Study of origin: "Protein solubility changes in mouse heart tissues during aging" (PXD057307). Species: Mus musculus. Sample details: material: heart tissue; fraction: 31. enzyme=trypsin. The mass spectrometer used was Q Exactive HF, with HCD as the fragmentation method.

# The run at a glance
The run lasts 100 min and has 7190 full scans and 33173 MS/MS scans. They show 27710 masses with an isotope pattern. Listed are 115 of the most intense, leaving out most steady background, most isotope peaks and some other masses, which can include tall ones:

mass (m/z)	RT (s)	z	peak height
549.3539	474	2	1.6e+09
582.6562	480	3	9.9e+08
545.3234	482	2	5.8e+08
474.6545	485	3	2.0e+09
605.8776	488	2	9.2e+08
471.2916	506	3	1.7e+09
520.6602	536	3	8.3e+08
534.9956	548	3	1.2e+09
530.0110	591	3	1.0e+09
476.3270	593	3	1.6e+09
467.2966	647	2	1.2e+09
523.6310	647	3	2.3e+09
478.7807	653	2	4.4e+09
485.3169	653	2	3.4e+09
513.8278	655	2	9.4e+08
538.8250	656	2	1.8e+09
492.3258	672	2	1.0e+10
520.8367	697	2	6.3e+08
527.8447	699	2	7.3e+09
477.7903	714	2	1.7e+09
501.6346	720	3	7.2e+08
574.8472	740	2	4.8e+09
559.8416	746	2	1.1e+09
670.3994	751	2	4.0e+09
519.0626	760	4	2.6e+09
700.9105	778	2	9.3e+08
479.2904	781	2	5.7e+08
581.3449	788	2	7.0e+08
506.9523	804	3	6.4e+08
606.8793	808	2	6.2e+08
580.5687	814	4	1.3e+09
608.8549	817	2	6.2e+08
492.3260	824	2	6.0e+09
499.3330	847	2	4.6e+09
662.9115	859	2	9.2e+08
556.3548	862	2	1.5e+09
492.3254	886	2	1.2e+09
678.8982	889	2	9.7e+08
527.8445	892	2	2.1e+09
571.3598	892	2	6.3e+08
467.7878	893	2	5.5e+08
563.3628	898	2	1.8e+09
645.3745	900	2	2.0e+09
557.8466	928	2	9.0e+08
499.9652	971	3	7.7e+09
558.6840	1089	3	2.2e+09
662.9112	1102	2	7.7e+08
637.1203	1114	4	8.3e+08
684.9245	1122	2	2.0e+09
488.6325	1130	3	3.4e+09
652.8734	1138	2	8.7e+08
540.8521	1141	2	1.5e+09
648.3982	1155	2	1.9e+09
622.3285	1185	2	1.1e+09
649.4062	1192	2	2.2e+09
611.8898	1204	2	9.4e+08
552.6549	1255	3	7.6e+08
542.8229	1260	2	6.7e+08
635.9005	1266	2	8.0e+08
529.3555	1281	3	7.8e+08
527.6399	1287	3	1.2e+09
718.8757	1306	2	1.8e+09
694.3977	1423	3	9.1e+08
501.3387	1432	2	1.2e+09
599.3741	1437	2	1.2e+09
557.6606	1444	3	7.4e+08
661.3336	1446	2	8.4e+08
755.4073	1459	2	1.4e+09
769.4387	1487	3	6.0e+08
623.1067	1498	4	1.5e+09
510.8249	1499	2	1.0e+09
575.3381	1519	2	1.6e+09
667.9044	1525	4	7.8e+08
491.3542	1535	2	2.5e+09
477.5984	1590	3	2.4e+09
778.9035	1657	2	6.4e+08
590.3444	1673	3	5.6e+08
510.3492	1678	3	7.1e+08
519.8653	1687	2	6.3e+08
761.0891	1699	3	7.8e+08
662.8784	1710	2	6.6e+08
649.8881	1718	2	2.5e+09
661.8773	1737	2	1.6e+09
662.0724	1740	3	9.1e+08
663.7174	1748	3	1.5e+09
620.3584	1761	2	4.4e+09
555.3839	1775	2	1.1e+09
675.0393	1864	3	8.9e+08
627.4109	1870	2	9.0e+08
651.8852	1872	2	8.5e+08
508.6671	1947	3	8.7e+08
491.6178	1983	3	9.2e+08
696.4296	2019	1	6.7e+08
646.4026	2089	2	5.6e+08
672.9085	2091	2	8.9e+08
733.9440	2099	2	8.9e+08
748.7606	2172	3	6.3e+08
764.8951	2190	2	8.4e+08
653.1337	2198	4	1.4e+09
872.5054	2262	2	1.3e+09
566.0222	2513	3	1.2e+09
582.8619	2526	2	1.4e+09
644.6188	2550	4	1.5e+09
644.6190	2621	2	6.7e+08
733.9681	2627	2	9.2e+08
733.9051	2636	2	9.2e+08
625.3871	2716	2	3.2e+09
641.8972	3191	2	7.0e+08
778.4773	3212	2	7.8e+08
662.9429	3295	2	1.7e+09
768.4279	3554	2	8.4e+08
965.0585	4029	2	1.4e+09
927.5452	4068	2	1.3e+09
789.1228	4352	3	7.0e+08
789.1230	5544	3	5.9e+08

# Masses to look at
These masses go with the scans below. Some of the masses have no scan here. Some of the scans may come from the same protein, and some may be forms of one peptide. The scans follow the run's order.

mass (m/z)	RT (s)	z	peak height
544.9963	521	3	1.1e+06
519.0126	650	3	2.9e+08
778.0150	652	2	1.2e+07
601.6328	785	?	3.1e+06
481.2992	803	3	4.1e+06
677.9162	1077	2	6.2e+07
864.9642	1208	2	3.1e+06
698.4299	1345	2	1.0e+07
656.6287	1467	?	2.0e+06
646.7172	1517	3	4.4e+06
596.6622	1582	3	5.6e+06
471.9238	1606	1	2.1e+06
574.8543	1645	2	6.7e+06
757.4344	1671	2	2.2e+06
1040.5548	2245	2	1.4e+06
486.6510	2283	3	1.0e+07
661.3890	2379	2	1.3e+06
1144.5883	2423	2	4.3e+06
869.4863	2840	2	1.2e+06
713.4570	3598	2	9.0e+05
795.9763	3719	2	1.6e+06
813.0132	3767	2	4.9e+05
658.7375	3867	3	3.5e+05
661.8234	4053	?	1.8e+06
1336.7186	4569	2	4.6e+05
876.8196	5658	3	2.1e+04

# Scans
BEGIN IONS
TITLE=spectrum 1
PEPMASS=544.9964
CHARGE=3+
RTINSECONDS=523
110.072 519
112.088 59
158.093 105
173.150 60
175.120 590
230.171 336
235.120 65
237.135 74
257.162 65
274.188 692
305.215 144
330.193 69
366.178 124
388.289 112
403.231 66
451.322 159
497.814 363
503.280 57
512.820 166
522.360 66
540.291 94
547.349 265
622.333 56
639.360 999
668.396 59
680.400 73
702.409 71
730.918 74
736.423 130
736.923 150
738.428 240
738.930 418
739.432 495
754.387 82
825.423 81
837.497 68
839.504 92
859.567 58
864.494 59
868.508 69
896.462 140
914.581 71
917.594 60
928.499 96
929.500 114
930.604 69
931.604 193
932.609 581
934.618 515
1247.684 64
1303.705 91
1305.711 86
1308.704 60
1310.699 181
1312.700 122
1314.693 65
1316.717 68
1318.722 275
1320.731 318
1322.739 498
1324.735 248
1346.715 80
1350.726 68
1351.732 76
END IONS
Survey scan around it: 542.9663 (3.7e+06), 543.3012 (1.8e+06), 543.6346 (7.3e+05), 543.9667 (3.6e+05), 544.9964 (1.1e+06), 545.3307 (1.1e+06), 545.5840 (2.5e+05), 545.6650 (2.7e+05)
Best match: (+304.21)-K(+304.21)AADVHEVR - confident, 99%
Identified fragments: y5 639.360, y2 274.188, y1 175.120, immonium H 110.072, b4++ 497.814, b5++ 547.349, tag ion 305.215, y8 896.462, int(VHE) 366.178, y1-NH3 158.093, y4 540.291, y6 754.387, y7 825.423, b7++ 680.400, y3 403.231, y2-NH3 257.162, immonium R-NH3 112.088, y5-NH3 622.333

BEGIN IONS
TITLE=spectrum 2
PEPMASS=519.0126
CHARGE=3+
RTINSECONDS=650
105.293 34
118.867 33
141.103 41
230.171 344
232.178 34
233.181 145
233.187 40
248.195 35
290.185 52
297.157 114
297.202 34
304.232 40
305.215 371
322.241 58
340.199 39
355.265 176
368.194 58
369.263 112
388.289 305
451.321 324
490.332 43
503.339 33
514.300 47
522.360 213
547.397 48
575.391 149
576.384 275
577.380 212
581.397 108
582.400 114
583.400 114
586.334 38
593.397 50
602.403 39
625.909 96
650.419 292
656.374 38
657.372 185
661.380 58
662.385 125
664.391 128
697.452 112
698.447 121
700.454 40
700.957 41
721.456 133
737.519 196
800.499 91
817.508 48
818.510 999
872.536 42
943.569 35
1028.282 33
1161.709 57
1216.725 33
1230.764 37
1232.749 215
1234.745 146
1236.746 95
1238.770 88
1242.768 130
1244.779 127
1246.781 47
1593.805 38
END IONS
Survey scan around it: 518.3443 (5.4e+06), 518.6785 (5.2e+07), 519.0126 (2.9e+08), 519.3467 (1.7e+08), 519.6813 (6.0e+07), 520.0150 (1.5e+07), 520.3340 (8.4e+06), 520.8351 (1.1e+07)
Best match: (+304.21)-K(+304.21)PAGAAK(+304.21) - confident, 99%
Identified fragments: y6 818.510, tag ion 305.215, y1 451.321, y4 650.419, y2 522.360, b1 737.519, y5 721.456, int(PAGA) 297.157, b1++ 369.263, int(PAGAA) 368.194, y3 593.397, y3++ 297.202

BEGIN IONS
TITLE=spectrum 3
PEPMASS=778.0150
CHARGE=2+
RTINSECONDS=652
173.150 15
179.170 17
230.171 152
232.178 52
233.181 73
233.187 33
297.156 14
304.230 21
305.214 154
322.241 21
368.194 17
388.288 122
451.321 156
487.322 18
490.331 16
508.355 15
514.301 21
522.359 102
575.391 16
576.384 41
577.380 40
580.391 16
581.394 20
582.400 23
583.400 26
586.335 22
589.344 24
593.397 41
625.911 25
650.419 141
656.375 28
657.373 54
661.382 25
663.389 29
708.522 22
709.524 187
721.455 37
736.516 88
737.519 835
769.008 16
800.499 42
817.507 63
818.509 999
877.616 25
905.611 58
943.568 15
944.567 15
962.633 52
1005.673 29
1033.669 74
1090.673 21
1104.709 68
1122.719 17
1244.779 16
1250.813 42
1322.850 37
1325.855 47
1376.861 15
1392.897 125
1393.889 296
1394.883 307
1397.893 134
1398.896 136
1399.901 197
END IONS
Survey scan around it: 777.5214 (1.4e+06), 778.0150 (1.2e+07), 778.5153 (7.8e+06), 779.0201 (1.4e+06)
Same neutral mass as scan 2, at another charge and at about the same time. Shared peaks include scan 2's b1, y1, y2, y3, y4, y5 and y6.
Best match: (+304.21)-K(+304.21)PAGAAK(+304.21) - confident, 99%
Identified fragments: y6 818.509, b1 737.519, a1 709.524, y1 451.321, tag ion 305.214, y4 650.419, y2 522.359, b5 1033.669, b6 1104.709, b3 905.611, b4 962.633, y3 593.397, y5 721.455, a5 1005.673, a3 877.616, int(PAGAA) 368.194, prec-H2O++ 769.008, int(PAGA) 297.156

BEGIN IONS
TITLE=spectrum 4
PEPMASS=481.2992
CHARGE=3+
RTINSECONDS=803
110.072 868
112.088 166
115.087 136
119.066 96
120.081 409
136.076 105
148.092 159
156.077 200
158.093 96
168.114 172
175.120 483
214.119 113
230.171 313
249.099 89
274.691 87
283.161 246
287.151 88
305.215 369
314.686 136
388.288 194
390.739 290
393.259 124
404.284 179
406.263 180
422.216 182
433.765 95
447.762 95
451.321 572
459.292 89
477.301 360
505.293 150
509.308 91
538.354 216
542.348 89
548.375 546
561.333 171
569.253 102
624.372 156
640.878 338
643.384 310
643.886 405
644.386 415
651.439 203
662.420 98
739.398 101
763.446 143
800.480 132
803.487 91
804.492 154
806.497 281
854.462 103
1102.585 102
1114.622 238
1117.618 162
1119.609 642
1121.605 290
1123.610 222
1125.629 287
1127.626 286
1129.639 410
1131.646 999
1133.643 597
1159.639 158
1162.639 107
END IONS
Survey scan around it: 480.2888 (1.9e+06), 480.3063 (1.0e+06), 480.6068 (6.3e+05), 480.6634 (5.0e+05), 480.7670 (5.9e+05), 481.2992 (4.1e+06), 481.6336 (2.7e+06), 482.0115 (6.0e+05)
Best match: (+304.21)-TAFRNPK(+304.21) - confident, 99%
Identified fragments: y1 451.321, y2 548.375, immonium F 120.081, tag ion 305.215, b2 477.301, b4++ 390.739, b1 406.263, immonium R-NH3 112.088, b3 624.372, b4-NH3 763.446, y3 662.420, b5++ 447.762, b2-H2O 459.292, y2++ 274.691

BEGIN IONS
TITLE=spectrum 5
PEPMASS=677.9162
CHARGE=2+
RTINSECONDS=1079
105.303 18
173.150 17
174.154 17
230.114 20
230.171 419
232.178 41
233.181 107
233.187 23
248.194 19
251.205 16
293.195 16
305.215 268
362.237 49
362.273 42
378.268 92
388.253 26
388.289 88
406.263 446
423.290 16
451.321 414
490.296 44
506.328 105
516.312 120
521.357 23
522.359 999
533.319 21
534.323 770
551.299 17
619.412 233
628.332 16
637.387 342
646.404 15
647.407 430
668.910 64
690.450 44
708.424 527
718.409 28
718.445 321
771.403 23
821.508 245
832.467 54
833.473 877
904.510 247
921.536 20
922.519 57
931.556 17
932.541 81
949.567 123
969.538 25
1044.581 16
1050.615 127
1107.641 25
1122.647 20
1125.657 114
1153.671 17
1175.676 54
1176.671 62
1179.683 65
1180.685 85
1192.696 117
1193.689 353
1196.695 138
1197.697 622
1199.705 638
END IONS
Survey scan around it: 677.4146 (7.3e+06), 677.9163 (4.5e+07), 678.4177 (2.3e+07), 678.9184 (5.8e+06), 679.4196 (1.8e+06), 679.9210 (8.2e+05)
Best match: (+304.21)-TQIADAK(+304.21) - confident, 99%
Identified fragments: y2 522.359, b5 833.473, b2 534.323, y4 708.424, b1 406.263, b3 647.407, y1 451.321, y3 637.387, b4 718.445, tag ion 305.215, b6 904.510, y5 821.508, a3 619.412, y6 949.567, b2-H2O 516.312, a2 506.328, a1 378.268, y6-NH3 932.541, prec-H2O++ 668.910, a4 690.450, y6-H2O 931.556

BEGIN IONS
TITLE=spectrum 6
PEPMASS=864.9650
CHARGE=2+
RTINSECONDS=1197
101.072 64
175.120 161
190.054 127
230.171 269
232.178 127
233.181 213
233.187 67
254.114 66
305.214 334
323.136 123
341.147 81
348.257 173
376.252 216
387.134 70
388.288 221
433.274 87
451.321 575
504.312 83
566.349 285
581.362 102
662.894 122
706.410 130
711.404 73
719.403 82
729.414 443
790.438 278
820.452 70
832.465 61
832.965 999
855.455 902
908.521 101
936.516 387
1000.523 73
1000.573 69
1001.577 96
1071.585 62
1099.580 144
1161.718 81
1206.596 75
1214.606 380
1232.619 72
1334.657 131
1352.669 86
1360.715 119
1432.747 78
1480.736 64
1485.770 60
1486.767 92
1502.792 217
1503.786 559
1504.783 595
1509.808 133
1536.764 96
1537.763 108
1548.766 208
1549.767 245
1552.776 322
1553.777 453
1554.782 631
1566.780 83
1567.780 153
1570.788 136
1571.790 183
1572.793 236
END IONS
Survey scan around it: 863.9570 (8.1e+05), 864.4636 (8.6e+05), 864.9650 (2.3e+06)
Best match: (+42.01)-M(+15.99)QSYK(+304.21)YDK(+304.21) - confident, 99%
Identified fragments: prec-CH4SO++ 832.965, y1 451.321, y3 729.414, b5-CH4SO 936.516, b7-CH4SO 1214.606, tag ion 305.214, y2 566.349, b6-CH4SO 1099.580, y6++ 706.410, b1 190.054, y5++ 662.894, y4++ 581.362, b3-CH4SO 341.147, y4 1161.718, y3-H2O 711.404, b3-H2O 387.134, b2-CH4SO 254.114, immonium Q 101.072

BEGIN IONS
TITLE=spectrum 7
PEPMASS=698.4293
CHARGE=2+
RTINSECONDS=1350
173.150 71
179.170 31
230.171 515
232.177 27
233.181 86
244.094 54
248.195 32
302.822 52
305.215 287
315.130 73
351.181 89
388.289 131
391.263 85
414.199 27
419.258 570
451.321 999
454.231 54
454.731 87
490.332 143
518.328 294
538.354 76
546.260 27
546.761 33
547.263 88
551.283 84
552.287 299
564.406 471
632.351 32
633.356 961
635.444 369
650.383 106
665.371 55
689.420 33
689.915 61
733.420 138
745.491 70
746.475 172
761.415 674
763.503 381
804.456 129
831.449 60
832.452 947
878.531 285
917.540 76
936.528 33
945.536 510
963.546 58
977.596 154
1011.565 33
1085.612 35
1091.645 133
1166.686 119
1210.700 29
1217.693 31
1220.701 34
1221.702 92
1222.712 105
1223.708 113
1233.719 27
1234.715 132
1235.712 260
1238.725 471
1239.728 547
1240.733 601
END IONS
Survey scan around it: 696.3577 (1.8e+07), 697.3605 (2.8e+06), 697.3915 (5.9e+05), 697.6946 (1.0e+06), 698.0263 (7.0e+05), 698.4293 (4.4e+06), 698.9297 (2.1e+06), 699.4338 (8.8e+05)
Best match: (+304.21)-NVDQAIK(+304.21) - confident, 99%
Identified fragments: y1 451.321, b3 633.356, b5 832.452, b4 761.415, b1 419.258, b6 945.536, y2 564.406, y4 763.503, y3 635.444, b2 518.328, tag ion 305.215, y5 878.531, y4-NH3 746.475, y6 977.596, a2 490.332, a4 733.420, a5 804.456, a1 391.263, a6 917.540, int(DQA) 315.130, y4-H2O 745.491, prec-NH3++ 689.915, int(DQ) 244.094, prec-H2O++ 689.420, int(VDQA) 414.199

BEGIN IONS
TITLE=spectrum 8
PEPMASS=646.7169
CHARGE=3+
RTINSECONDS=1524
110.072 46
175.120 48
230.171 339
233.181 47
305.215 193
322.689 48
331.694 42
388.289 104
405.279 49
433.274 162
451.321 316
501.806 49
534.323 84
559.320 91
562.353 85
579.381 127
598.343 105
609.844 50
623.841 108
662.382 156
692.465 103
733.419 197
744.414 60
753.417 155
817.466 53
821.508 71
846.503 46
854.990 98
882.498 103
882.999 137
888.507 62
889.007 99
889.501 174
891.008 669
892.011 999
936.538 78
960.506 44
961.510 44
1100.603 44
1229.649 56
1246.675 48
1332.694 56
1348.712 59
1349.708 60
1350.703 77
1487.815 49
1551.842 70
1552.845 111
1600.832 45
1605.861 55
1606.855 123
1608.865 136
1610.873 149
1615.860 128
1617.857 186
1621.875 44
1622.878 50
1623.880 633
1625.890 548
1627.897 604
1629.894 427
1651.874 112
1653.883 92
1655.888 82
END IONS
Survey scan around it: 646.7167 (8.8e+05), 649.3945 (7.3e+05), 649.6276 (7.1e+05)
Best match: (+304.21)-QTQALRDELQK(+304.21) - confident, 99%
Identified fragments: y1 451.321, b4 733.419, tag ion 305.215, b1 433.274, b3 662.382, y2 579.381, b8++ 623.841, y3 692.465, b7++ 559.320, y2-NH3 562.353, b2 534.323, y5 936.538, y4 821.508, b10++ 744.414, b8-NH3 1229.649, b10 1487.815, a1 405.279, b6++ 501.806, b8 1246.675, b5 846.503, b7-NH3 1100.603

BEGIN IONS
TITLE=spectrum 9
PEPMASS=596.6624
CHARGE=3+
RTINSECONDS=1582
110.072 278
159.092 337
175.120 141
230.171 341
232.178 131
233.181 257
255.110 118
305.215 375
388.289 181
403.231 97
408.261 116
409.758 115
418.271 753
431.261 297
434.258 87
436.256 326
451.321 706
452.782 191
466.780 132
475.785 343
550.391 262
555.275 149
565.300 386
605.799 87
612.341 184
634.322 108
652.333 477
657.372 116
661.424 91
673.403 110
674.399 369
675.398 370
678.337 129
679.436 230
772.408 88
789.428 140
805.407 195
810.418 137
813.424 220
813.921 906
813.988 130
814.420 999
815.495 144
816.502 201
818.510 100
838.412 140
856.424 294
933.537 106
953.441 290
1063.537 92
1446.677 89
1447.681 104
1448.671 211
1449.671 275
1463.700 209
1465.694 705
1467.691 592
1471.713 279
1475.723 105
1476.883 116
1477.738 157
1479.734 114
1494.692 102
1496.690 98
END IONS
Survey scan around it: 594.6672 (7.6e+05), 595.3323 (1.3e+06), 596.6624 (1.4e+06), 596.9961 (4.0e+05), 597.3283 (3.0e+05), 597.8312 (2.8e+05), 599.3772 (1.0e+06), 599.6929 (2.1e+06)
Best match: (+304.21)-MESWDREVK(+304.21) - confident, 99%
Identified fragments: y4++ 418.271, y1 451.321, b3 652.333, b2 565.300, tag ion 305.215, y5++ 475.785, immonium W 159.092, b1 436.256, b5 953.441, y2 550.391, y3 679.436, y7++ 612.341, b6++ 555.275, b4 838.412, a4 810.418, y5-H2O++ 466.780, a1 408.261, y4-NH3++ 409.758, b3-H2O 634.322, y5-NH3 933.537, y4-NH3 818.510, y3-H2O 661.424

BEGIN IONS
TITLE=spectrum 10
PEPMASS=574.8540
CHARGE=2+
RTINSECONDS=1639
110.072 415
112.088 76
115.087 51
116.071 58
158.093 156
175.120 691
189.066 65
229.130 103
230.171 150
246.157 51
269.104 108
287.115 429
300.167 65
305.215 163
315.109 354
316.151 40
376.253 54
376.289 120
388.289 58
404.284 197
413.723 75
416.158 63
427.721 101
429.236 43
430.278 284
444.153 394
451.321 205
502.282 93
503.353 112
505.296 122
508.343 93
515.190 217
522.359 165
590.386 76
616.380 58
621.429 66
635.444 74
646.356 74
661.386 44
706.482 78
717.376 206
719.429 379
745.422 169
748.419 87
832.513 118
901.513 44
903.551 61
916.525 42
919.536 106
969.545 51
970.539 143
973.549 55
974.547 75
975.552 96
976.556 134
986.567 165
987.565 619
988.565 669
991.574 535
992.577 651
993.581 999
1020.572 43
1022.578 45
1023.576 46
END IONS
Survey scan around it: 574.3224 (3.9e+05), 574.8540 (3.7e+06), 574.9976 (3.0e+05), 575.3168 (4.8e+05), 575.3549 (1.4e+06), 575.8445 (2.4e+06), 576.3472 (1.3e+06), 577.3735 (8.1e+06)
Best match: (+304.21)-VVSELAAR - confident, 99%
Identified fragments: y1 175.120, b4 719.429, y4 430.278, b1 404.284, y7 745.422, tag ion 305.215, y1-NH3 158.093, a1 376.289, b5 832.513, b2 503.353, y2-NH3 229.130, b3 590.386, immonium R-NH3 112.088, y6 646.356, y3-NH3 300.167, b6 903.551, y2 246.157, int(VSEL) 429.236, int(VSE) 316.151

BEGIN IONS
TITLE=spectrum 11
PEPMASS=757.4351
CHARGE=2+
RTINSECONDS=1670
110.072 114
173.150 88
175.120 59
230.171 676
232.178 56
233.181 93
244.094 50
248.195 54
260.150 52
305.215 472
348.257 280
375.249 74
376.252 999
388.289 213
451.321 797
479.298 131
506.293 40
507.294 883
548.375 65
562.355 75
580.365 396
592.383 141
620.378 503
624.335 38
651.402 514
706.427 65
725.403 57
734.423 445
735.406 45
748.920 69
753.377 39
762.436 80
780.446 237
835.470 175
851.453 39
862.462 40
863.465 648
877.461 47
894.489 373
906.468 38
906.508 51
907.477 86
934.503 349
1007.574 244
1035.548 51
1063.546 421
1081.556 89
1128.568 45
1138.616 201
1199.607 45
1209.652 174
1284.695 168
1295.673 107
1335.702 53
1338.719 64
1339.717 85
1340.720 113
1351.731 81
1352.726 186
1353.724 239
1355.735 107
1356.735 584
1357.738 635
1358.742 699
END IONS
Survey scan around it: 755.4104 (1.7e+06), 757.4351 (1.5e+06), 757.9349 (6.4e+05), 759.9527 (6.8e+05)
Best match: (+304.21)-AMLNEAEK(+304.21) - confident, 99%
Identified fragments: b1 376.252, b2 507.294, y1 451.321, b5 863.465, y3 651.402, b3 620.378, tag ion 305.215, b4 734.423, b7 1063.546, y2 580.365, y5 894.489, b6 934.503, a1 348.257, y6 1007.574, y4 780.446, y7 1138.616, a5 835.470, a3 592.383, a2 479.298, y4-H2O 762.436, y2-H2O 562.355, prec-NH3++ 748.920, a4 706.427, a6 906.508, a7 1035.548, int(NE) 244.094, y5-NH3 877.461

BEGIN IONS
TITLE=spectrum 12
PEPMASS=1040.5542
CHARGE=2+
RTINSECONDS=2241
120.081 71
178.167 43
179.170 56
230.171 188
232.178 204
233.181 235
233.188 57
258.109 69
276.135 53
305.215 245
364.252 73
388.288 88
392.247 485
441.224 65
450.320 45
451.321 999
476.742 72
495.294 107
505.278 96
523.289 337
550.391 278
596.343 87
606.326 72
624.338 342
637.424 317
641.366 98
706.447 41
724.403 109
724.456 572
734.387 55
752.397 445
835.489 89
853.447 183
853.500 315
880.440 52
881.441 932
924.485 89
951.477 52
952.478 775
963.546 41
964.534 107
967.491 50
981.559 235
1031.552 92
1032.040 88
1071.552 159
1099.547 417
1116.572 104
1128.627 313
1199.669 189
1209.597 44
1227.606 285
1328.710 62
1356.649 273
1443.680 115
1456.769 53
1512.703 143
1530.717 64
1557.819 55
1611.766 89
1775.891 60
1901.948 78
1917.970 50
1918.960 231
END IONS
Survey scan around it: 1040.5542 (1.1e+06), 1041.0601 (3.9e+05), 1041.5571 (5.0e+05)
Best match: (+304.21)-SMTQEAFQESSVK(+304.21) - confident, 99%
Identified fragments: y1 451.321, b5 881.441, b6 952.478, y4 724.456, b1 392.247, b4 752.397, b7 1099.547, b3 624.338, b2 523.289, y3 637.424, y5 853.500, y7 1128.627, b8 1227.606, y2 550.391, b9 1356.649, tag ion 305.215, y6 981.559, y8 1199.669, a5 853.447, a7 1071.552, b11-H2O 1512.703, b10 1443.680, a4 724.403, a2 495.294, y6-NH3 964.534, b2-H2O 505.278, prec-H2O++ 1031.552, a6 924.485, y5-H2O 835.489, b12-H2O 1611.766, prec-NH3++ 1032.040, a3 596.343, a1 364.252, b3-H2O 606.326, immonium F 120.081, int(QE) 258.109, b11 1530.717, y9 1328.710, b4-H2O 734.387, y11 1557.819, int(FQ) 276.135, y10 1456.769, b8-H2O 1209.597, y6-H2O 963.546, y4-H2O 706.447

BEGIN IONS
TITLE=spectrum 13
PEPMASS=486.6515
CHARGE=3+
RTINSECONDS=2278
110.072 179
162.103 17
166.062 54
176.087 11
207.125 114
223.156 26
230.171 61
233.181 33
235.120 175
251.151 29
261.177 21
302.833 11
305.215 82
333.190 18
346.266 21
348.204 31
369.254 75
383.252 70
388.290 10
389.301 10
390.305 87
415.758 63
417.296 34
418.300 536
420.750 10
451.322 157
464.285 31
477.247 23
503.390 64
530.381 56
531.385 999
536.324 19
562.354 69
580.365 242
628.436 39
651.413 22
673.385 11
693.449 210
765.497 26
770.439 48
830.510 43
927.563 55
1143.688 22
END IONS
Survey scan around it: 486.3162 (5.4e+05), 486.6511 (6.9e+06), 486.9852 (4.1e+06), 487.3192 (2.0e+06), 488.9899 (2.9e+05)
Best match: (+304.21)-LIPHLEK(+304.21) - fairly confident, 90%
Identified fragments: b2 531.385, b1 418.300, y2 580.365, y3 693.449, immonium H 110.072, int(PH) 235.120, y1 451.322, int(PH-CO) 207.125, a1 390.305, tag ion 305.215, b4++ 383.252, y2-H2O 562.354, a2 503.390, y4++ 415.758, y5 927.563, y4 830.510, b3 628.436, int(IPH) 348.204, y5++ 464.285, int(HL) 251.151, b4 765.497, int(HL-CO) 223.156, int(PHLE) 477.247

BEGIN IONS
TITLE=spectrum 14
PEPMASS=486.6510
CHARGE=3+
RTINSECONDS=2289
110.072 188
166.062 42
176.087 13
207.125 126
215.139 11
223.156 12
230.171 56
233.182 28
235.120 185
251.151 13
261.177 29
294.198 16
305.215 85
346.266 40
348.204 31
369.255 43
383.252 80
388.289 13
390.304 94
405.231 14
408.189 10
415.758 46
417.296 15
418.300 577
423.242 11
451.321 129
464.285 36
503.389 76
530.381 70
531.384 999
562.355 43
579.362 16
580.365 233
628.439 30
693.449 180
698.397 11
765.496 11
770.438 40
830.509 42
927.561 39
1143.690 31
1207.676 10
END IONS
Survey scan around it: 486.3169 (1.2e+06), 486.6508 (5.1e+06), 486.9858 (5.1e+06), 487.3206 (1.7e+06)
The same precursor as scan 13 and at about the same time. Recurring here: that scan's b4++, y1, y2, y3, y4, y4++, y5 and y5++.
Best match: (+304.21)-LIPHLEK(+304.21) - fairly confident, 90%
Identified fragments: b2 531.384, b1 418.300, y2 580.365, immonium H 110.072, int(PH) 235.120, y3 693.449, y1 451.321, int(PH-CO) 207.125, a1 390.304, tag ion 305.215, b4++ 383.252, a2 503.389, y4++ 415.758, y2-H2O 562.355, y4 830.509, y5 927.561, y5++ 464.285, int(IPH) 348.204, b3 628.439, int(HL) 251.151, int(HL-CO) 223.156, b4 765.496

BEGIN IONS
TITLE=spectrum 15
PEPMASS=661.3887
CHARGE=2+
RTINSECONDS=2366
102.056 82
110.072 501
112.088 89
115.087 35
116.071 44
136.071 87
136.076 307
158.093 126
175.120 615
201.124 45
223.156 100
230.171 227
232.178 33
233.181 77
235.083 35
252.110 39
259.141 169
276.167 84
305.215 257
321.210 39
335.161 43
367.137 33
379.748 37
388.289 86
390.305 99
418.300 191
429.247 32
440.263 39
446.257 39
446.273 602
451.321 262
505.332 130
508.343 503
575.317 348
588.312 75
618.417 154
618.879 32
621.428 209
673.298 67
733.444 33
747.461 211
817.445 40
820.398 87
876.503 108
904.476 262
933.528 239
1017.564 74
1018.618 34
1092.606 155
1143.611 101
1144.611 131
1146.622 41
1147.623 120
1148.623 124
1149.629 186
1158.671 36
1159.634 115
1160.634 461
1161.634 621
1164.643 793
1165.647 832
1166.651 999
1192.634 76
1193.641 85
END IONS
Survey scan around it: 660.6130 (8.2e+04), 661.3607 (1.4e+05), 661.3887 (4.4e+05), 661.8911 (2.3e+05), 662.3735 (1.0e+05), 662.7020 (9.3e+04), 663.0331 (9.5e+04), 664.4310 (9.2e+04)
Best match: (+304.21)-LSLEEGLTR - confident, 99%
Identified fragments: y1 175.120, y4 446.273, y5 575.317, y8 904.476, tag ion 305.215, b6 933.528, b4 747.461, b1 418.300, y2-NH3 259.141, b3 618.417, b2 505.332, y1-NH3 158.093, b5 876.503, a1 390.305, immonium R-NH3 112.088, y2 276.167, immonium E 102.056, y7 817.445, y4-NH3 429.247

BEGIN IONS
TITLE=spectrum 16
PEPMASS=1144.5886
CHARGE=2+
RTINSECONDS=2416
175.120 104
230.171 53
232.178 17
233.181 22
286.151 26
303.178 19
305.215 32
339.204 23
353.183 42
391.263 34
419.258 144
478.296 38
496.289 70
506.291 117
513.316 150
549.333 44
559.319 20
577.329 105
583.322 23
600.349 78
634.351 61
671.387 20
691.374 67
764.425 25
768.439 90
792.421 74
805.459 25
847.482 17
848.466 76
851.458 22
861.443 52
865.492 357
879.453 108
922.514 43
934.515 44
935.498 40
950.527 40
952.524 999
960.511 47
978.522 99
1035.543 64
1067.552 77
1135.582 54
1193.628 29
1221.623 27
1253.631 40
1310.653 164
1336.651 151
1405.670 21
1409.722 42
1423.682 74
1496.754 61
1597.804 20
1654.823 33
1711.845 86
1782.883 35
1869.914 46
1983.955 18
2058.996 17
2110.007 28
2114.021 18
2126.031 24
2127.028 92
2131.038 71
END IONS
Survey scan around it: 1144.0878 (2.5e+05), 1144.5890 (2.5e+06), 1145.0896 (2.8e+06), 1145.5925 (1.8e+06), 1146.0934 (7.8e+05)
Best match: (+304.21)-NSAGGTSVGWDSPPASPLQR - confident, 99%
Identified fragments: y9 952.524, y8 865.492, y12 1310.653, b11 1336.651, y4 513.316, b1 419.258, b2 506.291, b7 879.453, b3 577.329, y1 175.120, b8 978.522, y7 768.439, y17 1711.845, y5 600.349, y10 1067.552, y8-NH3 848.466, b12 1423.682, b6 792.421, y4-NH3 496.289, b5 691.374, b9 1035.543, b4 634.351, y14 1496.754, prec-H2O++ 1135.582, b7-H2O 861.443, b8-H2O 960.511, y19 1869.914, a3 549.333, y9-H2O 934.515, y13 1409.722, int(SPPA) 353.183, y11 1253.631, y9-NH3 935.498, a8 950.527, a2 478.296, y18 1782.883, a1 391.263, y16 1654.823, tag ion 305.215, a10 1193.628, b10 1221.623, y2-NH3 286.151, a6 764.425, y5-NH3 583.322, int(PLQ) 339.204, a7 851.458, b12-H2O 1405.670, y6 671.387, b3-H2O 559.319, y15 1597.804, y2 303.178, y8-H2O 847.482

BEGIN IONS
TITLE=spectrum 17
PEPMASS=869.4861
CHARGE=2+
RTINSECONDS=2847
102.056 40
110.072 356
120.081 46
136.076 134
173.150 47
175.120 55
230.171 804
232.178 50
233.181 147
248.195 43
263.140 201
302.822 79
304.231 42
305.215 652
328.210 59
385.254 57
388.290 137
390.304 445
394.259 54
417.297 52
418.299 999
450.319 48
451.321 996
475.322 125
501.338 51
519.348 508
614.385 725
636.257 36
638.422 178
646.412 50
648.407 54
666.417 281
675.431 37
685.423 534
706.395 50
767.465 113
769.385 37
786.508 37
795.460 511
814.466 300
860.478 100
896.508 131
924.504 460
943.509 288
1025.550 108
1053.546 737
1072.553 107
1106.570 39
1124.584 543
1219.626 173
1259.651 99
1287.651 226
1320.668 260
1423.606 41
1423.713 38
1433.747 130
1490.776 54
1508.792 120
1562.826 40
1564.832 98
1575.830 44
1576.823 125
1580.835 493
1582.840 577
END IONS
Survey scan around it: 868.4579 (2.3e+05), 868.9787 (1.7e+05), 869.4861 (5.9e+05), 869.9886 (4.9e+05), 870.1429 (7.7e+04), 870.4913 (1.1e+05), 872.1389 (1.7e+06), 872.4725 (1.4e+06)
Best match: (+304.21)-LTFEEEAYK(+304.21) - confident, 99%
Identified fragments: b1 418.299, y1 451.321, b6 1053.546, y2 614.385, tag ion 305.215, b7 1124.584, y3 685.423, b4 795.460, b2 519.348, b5 924.504, a1 390.304, y4 814.466, y5 943.509, b3 666.417, y8 1320.668, b8 1287.651, a3 638.422, y7 1219.626, immonium Y 136.076, a5 896.508, a4 767.465, a6 1025.550, y6 1072.553, prec-H2O++ 860.478, a8 1259.651, b3-H2O 648.407, b2-H2O 501.338, immonium F 120.081, immonium E 102.056, b7-H2O 1106.570

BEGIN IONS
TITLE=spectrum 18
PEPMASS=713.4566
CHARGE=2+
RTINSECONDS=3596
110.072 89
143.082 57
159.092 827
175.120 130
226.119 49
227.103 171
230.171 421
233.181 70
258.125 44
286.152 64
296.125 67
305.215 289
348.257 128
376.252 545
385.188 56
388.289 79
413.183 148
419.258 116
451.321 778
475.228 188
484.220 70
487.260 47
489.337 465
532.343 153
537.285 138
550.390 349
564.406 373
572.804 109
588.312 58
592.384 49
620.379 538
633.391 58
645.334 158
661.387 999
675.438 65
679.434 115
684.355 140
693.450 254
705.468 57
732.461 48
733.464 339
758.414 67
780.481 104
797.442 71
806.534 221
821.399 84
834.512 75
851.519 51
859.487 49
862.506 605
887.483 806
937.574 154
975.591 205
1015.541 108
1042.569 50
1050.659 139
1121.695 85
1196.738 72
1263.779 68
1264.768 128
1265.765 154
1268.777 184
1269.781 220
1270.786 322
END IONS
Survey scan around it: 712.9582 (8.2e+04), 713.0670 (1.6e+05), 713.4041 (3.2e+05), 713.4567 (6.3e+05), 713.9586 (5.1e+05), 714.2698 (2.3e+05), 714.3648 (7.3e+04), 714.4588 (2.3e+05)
Best match: (+304.21)-ALMLELK(+304.21) - confident, 99%
Identified fragments: y1 451.321, b5 862.506, b1 376.252, b3 620.379, b2 489.337, y2 564.406, b4 733.464, tag ion 305.215, y3 693.450, y4 806.534, b6 975.591, y5 937.574, y6 1050.659, a1 348.257, a5 834.512, y3-H2O 675.438, a4 705.468, a3 592.384, int(LMLE) 487.260
Looks chimeric with: (+304.21)-NLEPEWAAAATEVK(+304.21), 3+, precursor 713.07. Ions: b2 532.343, y2 550.390, b3 661.387, y3 679.434, y4 780.481, y5 851.519, b5 887.483

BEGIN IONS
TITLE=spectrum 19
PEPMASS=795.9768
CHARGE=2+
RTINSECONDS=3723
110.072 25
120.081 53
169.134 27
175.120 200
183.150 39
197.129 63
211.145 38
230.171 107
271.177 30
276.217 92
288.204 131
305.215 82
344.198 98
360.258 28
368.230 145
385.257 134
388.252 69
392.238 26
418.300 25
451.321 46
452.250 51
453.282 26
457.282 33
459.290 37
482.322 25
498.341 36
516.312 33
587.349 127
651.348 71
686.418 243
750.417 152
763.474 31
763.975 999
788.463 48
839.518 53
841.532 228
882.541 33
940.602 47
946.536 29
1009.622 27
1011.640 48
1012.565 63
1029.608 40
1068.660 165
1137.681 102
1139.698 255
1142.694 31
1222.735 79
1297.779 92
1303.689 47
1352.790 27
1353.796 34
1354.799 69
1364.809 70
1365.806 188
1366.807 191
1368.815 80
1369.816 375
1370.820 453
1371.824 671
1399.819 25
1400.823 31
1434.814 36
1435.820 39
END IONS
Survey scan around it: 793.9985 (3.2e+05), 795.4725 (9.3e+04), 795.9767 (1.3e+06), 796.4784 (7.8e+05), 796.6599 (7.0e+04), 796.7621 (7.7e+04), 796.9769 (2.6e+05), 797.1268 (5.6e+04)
Best match: (+304.21)-M(+15.99)AGAVPVFIPLR - confident, 99%
Identified fragments: prec-CH4SO++ 763.975, y11 1139.698, b5-CH4SO 686.418, y7 841.532, y1 175.120, y10 1068.660, b5 750.417, y3-NH3 368.230, y3 385.257, y2 288.204, b4-CH4SO 587.349, int(PVF) 344.198, tag ion 305.215, b4 651.348, immonium F 120.081, b1 452.250, y9 1011.640, y8 940.602, b8-CH4SO 1029.608, b2-CH4SO 459.290, y4 498.341, int(PVFI) 457.282, b7-CH4SO 882.541, b3-CH4SO 516.312, b9-CH4SO 1142.694, y2-NH3 271.177, b7 946.536

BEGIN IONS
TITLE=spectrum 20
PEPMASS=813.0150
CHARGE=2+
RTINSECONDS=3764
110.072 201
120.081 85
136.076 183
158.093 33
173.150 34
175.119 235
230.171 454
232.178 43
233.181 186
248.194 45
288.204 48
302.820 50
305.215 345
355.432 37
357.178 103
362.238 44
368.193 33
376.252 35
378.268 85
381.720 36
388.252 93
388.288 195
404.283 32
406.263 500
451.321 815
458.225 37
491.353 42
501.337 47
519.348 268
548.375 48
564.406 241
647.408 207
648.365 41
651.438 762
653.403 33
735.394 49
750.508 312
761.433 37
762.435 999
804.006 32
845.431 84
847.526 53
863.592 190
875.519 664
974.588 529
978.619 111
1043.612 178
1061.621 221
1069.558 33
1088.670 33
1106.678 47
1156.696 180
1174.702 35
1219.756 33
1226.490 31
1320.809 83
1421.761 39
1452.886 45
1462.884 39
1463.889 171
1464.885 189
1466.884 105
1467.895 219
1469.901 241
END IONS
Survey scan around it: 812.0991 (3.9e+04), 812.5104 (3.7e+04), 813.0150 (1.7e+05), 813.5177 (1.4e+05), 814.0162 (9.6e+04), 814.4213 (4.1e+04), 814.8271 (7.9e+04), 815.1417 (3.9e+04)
Best match: (+304.21)-TIQDLVSLK(+304.21) - confident, 99%
Identified fragments: b4 762.435, y1 451.321, y3 651.438, b5 875.519, b6 974.588, b1 406.263, tag ion 305.215, y4 750.508, b2 519.348, y2 564.406, b7 1061.621, b3 647.408, y5 863.592, b8-H2O 1156.696, b7-H2O 1043.612, y6 978.619, int(IQD) 357.178, a1 378.268, a5 847.526, b2-H2O 501.337, y7 1106.678, a2 491.353, b8 1174.702, y8 1219.756, y7-H2O 1088.670, prec-H2O++ 804.006

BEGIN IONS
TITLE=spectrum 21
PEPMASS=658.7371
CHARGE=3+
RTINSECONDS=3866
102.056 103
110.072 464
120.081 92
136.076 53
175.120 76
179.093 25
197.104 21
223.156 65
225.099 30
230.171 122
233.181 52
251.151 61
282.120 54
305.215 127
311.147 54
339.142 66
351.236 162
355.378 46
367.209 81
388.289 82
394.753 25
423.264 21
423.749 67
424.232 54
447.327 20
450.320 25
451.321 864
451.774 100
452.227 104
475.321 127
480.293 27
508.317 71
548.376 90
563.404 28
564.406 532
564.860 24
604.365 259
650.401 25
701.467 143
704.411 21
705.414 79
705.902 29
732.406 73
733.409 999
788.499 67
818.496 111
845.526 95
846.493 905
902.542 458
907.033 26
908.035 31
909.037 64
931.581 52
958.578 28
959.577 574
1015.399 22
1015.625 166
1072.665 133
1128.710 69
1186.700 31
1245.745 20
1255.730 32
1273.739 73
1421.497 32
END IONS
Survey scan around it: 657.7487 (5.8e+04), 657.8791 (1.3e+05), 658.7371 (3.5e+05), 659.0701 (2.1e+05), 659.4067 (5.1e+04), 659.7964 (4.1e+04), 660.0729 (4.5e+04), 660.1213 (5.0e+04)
Best match: (+304.21)-GLEELLIGGSHLK(+304.21) - confident, 99%
Identified fragments: b4 733.409, b5 846.493, y1 451.321, b6 959.577, y2 564.406, immonium H 110.072, y6 902.542, b3 604.365, y7 1015.625, y3++ 351.236, y3 701.467, b7 1072.665, tag ion 305.215, b2 475.321, a5 818.496, immonium E 102.056, y6++ 451.774, y5 845.526, a4 705.414, b10 1273.739, y7++ 508.317, y8 1128.710, y4 788.499, int(GGSH) 339.142, int(HL-CO) 223.156, int(HL) 251.151, int(GSH) 282.120, a6 931.581, b10-H2O 1255.730, b9 1186.700, int(SH) 225.099, b11++ 705.902, y4++ 394.753, y8++ 564.860, y5++ 423.264, int(SH-CO) 197.104, a10 1245.745, a2 447.327

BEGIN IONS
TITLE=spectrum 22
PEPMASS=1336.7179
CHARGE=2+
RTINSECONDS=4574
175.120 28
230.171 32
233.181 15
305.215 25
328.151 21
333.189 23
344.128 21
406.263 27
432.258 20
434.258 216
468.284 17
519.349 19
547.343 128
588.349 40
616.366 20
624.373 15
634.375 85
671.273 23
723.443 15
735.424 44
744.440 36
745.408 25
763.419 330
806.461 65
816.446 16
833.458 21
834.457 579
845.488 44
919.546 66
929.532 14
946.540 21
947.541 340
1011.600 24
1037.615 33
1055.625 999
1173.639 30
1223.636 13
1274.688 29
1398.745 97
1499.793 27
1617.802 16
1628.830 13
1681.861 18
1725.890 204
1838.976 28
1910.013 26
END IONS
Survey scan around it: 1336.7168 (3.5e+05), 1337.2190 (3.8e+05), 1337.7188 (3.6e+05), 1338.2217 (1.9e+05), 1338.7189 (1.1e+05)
Best match: (+304.21)-ELSEALPETPMDPITGVGVVASR - confident, 99%
Identified fragments: y11 1055.625, b5 834.457, b6 947.541, b4 763.419, b1 434.258, y17 1725.890, b2 547.343, y14 1398.745, b3 634.375, a6 919.546, a5 806.461, y9 845.488, a4 735.424, y6 588.349, y8 744.440, y11-H2O 1037.615, b8 1173.639, b9 1274.688, y1 175.120, y18 1838.976, a1 406.263, y15 1499.793, y19 1910.013, tag ion 305.215, b4-H2O 745.408, int(PETPMD) 671.273, y3 333.189, int(PMD) 344.128, int(PET) 328.151, y4 432.258, b3-H2O 616.366, a2 519.349, int(PITGV) 468.284, b12 1617.802, b5-H2O 816.446, b6-H2O 929.532, y16 1628.830

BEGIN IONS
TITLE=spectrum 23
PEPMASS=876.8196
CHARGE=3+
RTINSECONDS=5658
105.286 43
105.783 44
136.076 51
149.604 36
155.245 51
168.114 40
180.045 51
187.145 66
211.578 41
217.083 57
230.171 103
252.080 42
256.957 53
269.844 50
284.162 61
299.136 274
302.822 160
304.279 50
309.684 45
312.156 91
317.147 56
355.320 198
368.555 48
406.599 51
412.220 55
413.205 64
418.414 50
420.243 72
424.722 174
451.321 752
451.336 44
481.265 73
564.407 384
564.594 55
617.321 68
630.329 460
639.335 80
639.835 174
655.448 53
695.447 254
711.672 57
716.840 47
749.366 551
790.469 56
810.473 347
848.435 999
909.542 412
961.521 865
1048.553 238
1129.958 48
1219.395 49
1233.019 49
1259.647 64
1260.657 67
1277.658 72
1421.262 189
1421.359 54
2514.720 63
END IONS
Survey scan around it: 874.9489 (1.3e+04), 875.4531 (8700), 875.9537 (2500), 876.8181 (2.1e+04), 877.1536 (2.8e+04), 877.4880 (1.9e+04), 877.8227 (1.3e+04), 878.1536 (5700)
Best match: (+304.21)-DAEEVISQTIDTIVDMIK(+304.21) - confident, 99%
Identified fragments: b5 848.435, b6 961.521, y1 451.321, b4 749.366, y5 909.542, y2 564.407, y4 810.473, int(SQT-H2O) 299.136, y3 695.447, b7 1048.553, b9 1277.658, b1 420.243, b9-H2O 13C 1260.657, b9-H2O 1259.647, int(DT) 217.083, int(SQT) 317.147

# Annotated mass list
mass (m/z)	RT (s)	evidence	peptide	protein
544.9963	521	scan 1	(+304.21)-K(+304.21)AADVHEVR	Pkm
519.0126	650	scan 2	(+304.21)-K(+304.21)PAGAAK(+304.21)	H1-4 (or a close relative)
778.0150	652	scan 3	(+304.21)-K(+304.21)PAGAAK(+304.21)	H1-4 (or a close relative)
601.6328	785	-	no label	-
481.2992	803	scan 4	(+304.21)-TAFRNPK(+304.21)	Agl
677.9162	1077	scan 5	(+304.21)-TQIADAK(+304.21)	Itih2
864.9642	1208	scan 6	(+42.01)-M(+15.99)QSYK(+304.21)YDK(+304.21)	Plpp3
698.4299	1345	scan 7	(+304.21)-NVDQAIK(+304.21)	Macf1
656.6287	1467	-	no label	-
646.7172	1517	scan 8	(+304.21)-QTQALRDELQK(+304.21)	Macf1
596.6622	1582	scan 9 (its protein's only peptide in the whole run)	(+304.21)-MESWDREVK(+304.21)	Ndufb9 (rests on one peptide)
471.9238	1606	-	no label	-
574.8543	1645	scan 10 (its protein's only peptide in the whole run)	(+304.21)-VVSELAAR	Uncharacterized protein CXorf38 homolog (Q8C5K5) (rests on one peptide)
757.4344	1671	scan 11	(+304.21)-AMLNEAEK(+304.21)	Macf1
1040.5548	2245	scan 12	(+304.21)-SMTQEAFQESSVK(+304.21)	Sun2
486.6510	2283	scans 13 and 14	(+304.21)-LIPHLEK(+304.21)	-
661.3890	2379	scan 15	(+304.21)-LSLEEGLTR	Macf1
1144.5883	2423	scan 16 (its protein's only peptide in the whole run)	(+304.21)-NSAGGTSVGWDSPPASPLQR	Snta1 (rests on one peptide)
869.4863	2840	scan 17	(+304.21)-LTFEEEAYK(+304.21)	Htatip2
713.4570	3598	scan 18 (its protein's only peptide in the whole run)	(+304.21)-ALMLELK(+304.21)	Ube2r2 (rests on one peptide)
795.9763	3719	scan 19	(+304.21)-M(+15.99)AGAVPVFIPLR	Kyat3
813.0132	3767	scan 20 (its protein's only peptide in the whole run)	(+304.21)-TIQDLVSLK(+304.21)	Sec63 (rests on one peptide)
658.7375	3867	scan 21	(+304.21)-GLEELLIGGSHLK(+304.21)	Col6a1
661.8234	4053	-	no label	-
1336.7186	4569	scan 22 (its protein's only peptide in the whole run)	(+304.21)-ELSEALPETPMDPITGVGVVASR	Mvb12b (rests on one peptide)
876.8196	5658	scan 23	(+304.21)-DAEEVISQTIDTIVDMIK(+304.21)	Col6a1

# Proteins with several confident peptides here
- Scans 7, 8, 11 and 15: 4 peptides of Microtubule-actin cross-linking factor 1, isoforms 1/2/3/4 (Macf1, Q9QXZ0). These scans cover residues 1598-1606, 3838-3848, 4911-4918 and 5468-5474 of its 7354 residues.
- Scans 21 and 23: 2 peptides of Collagen alpha-1(VI) chain (Col6a1, Q04857). These scans cover residues 135-147 and 222-239 of its 1025 residues.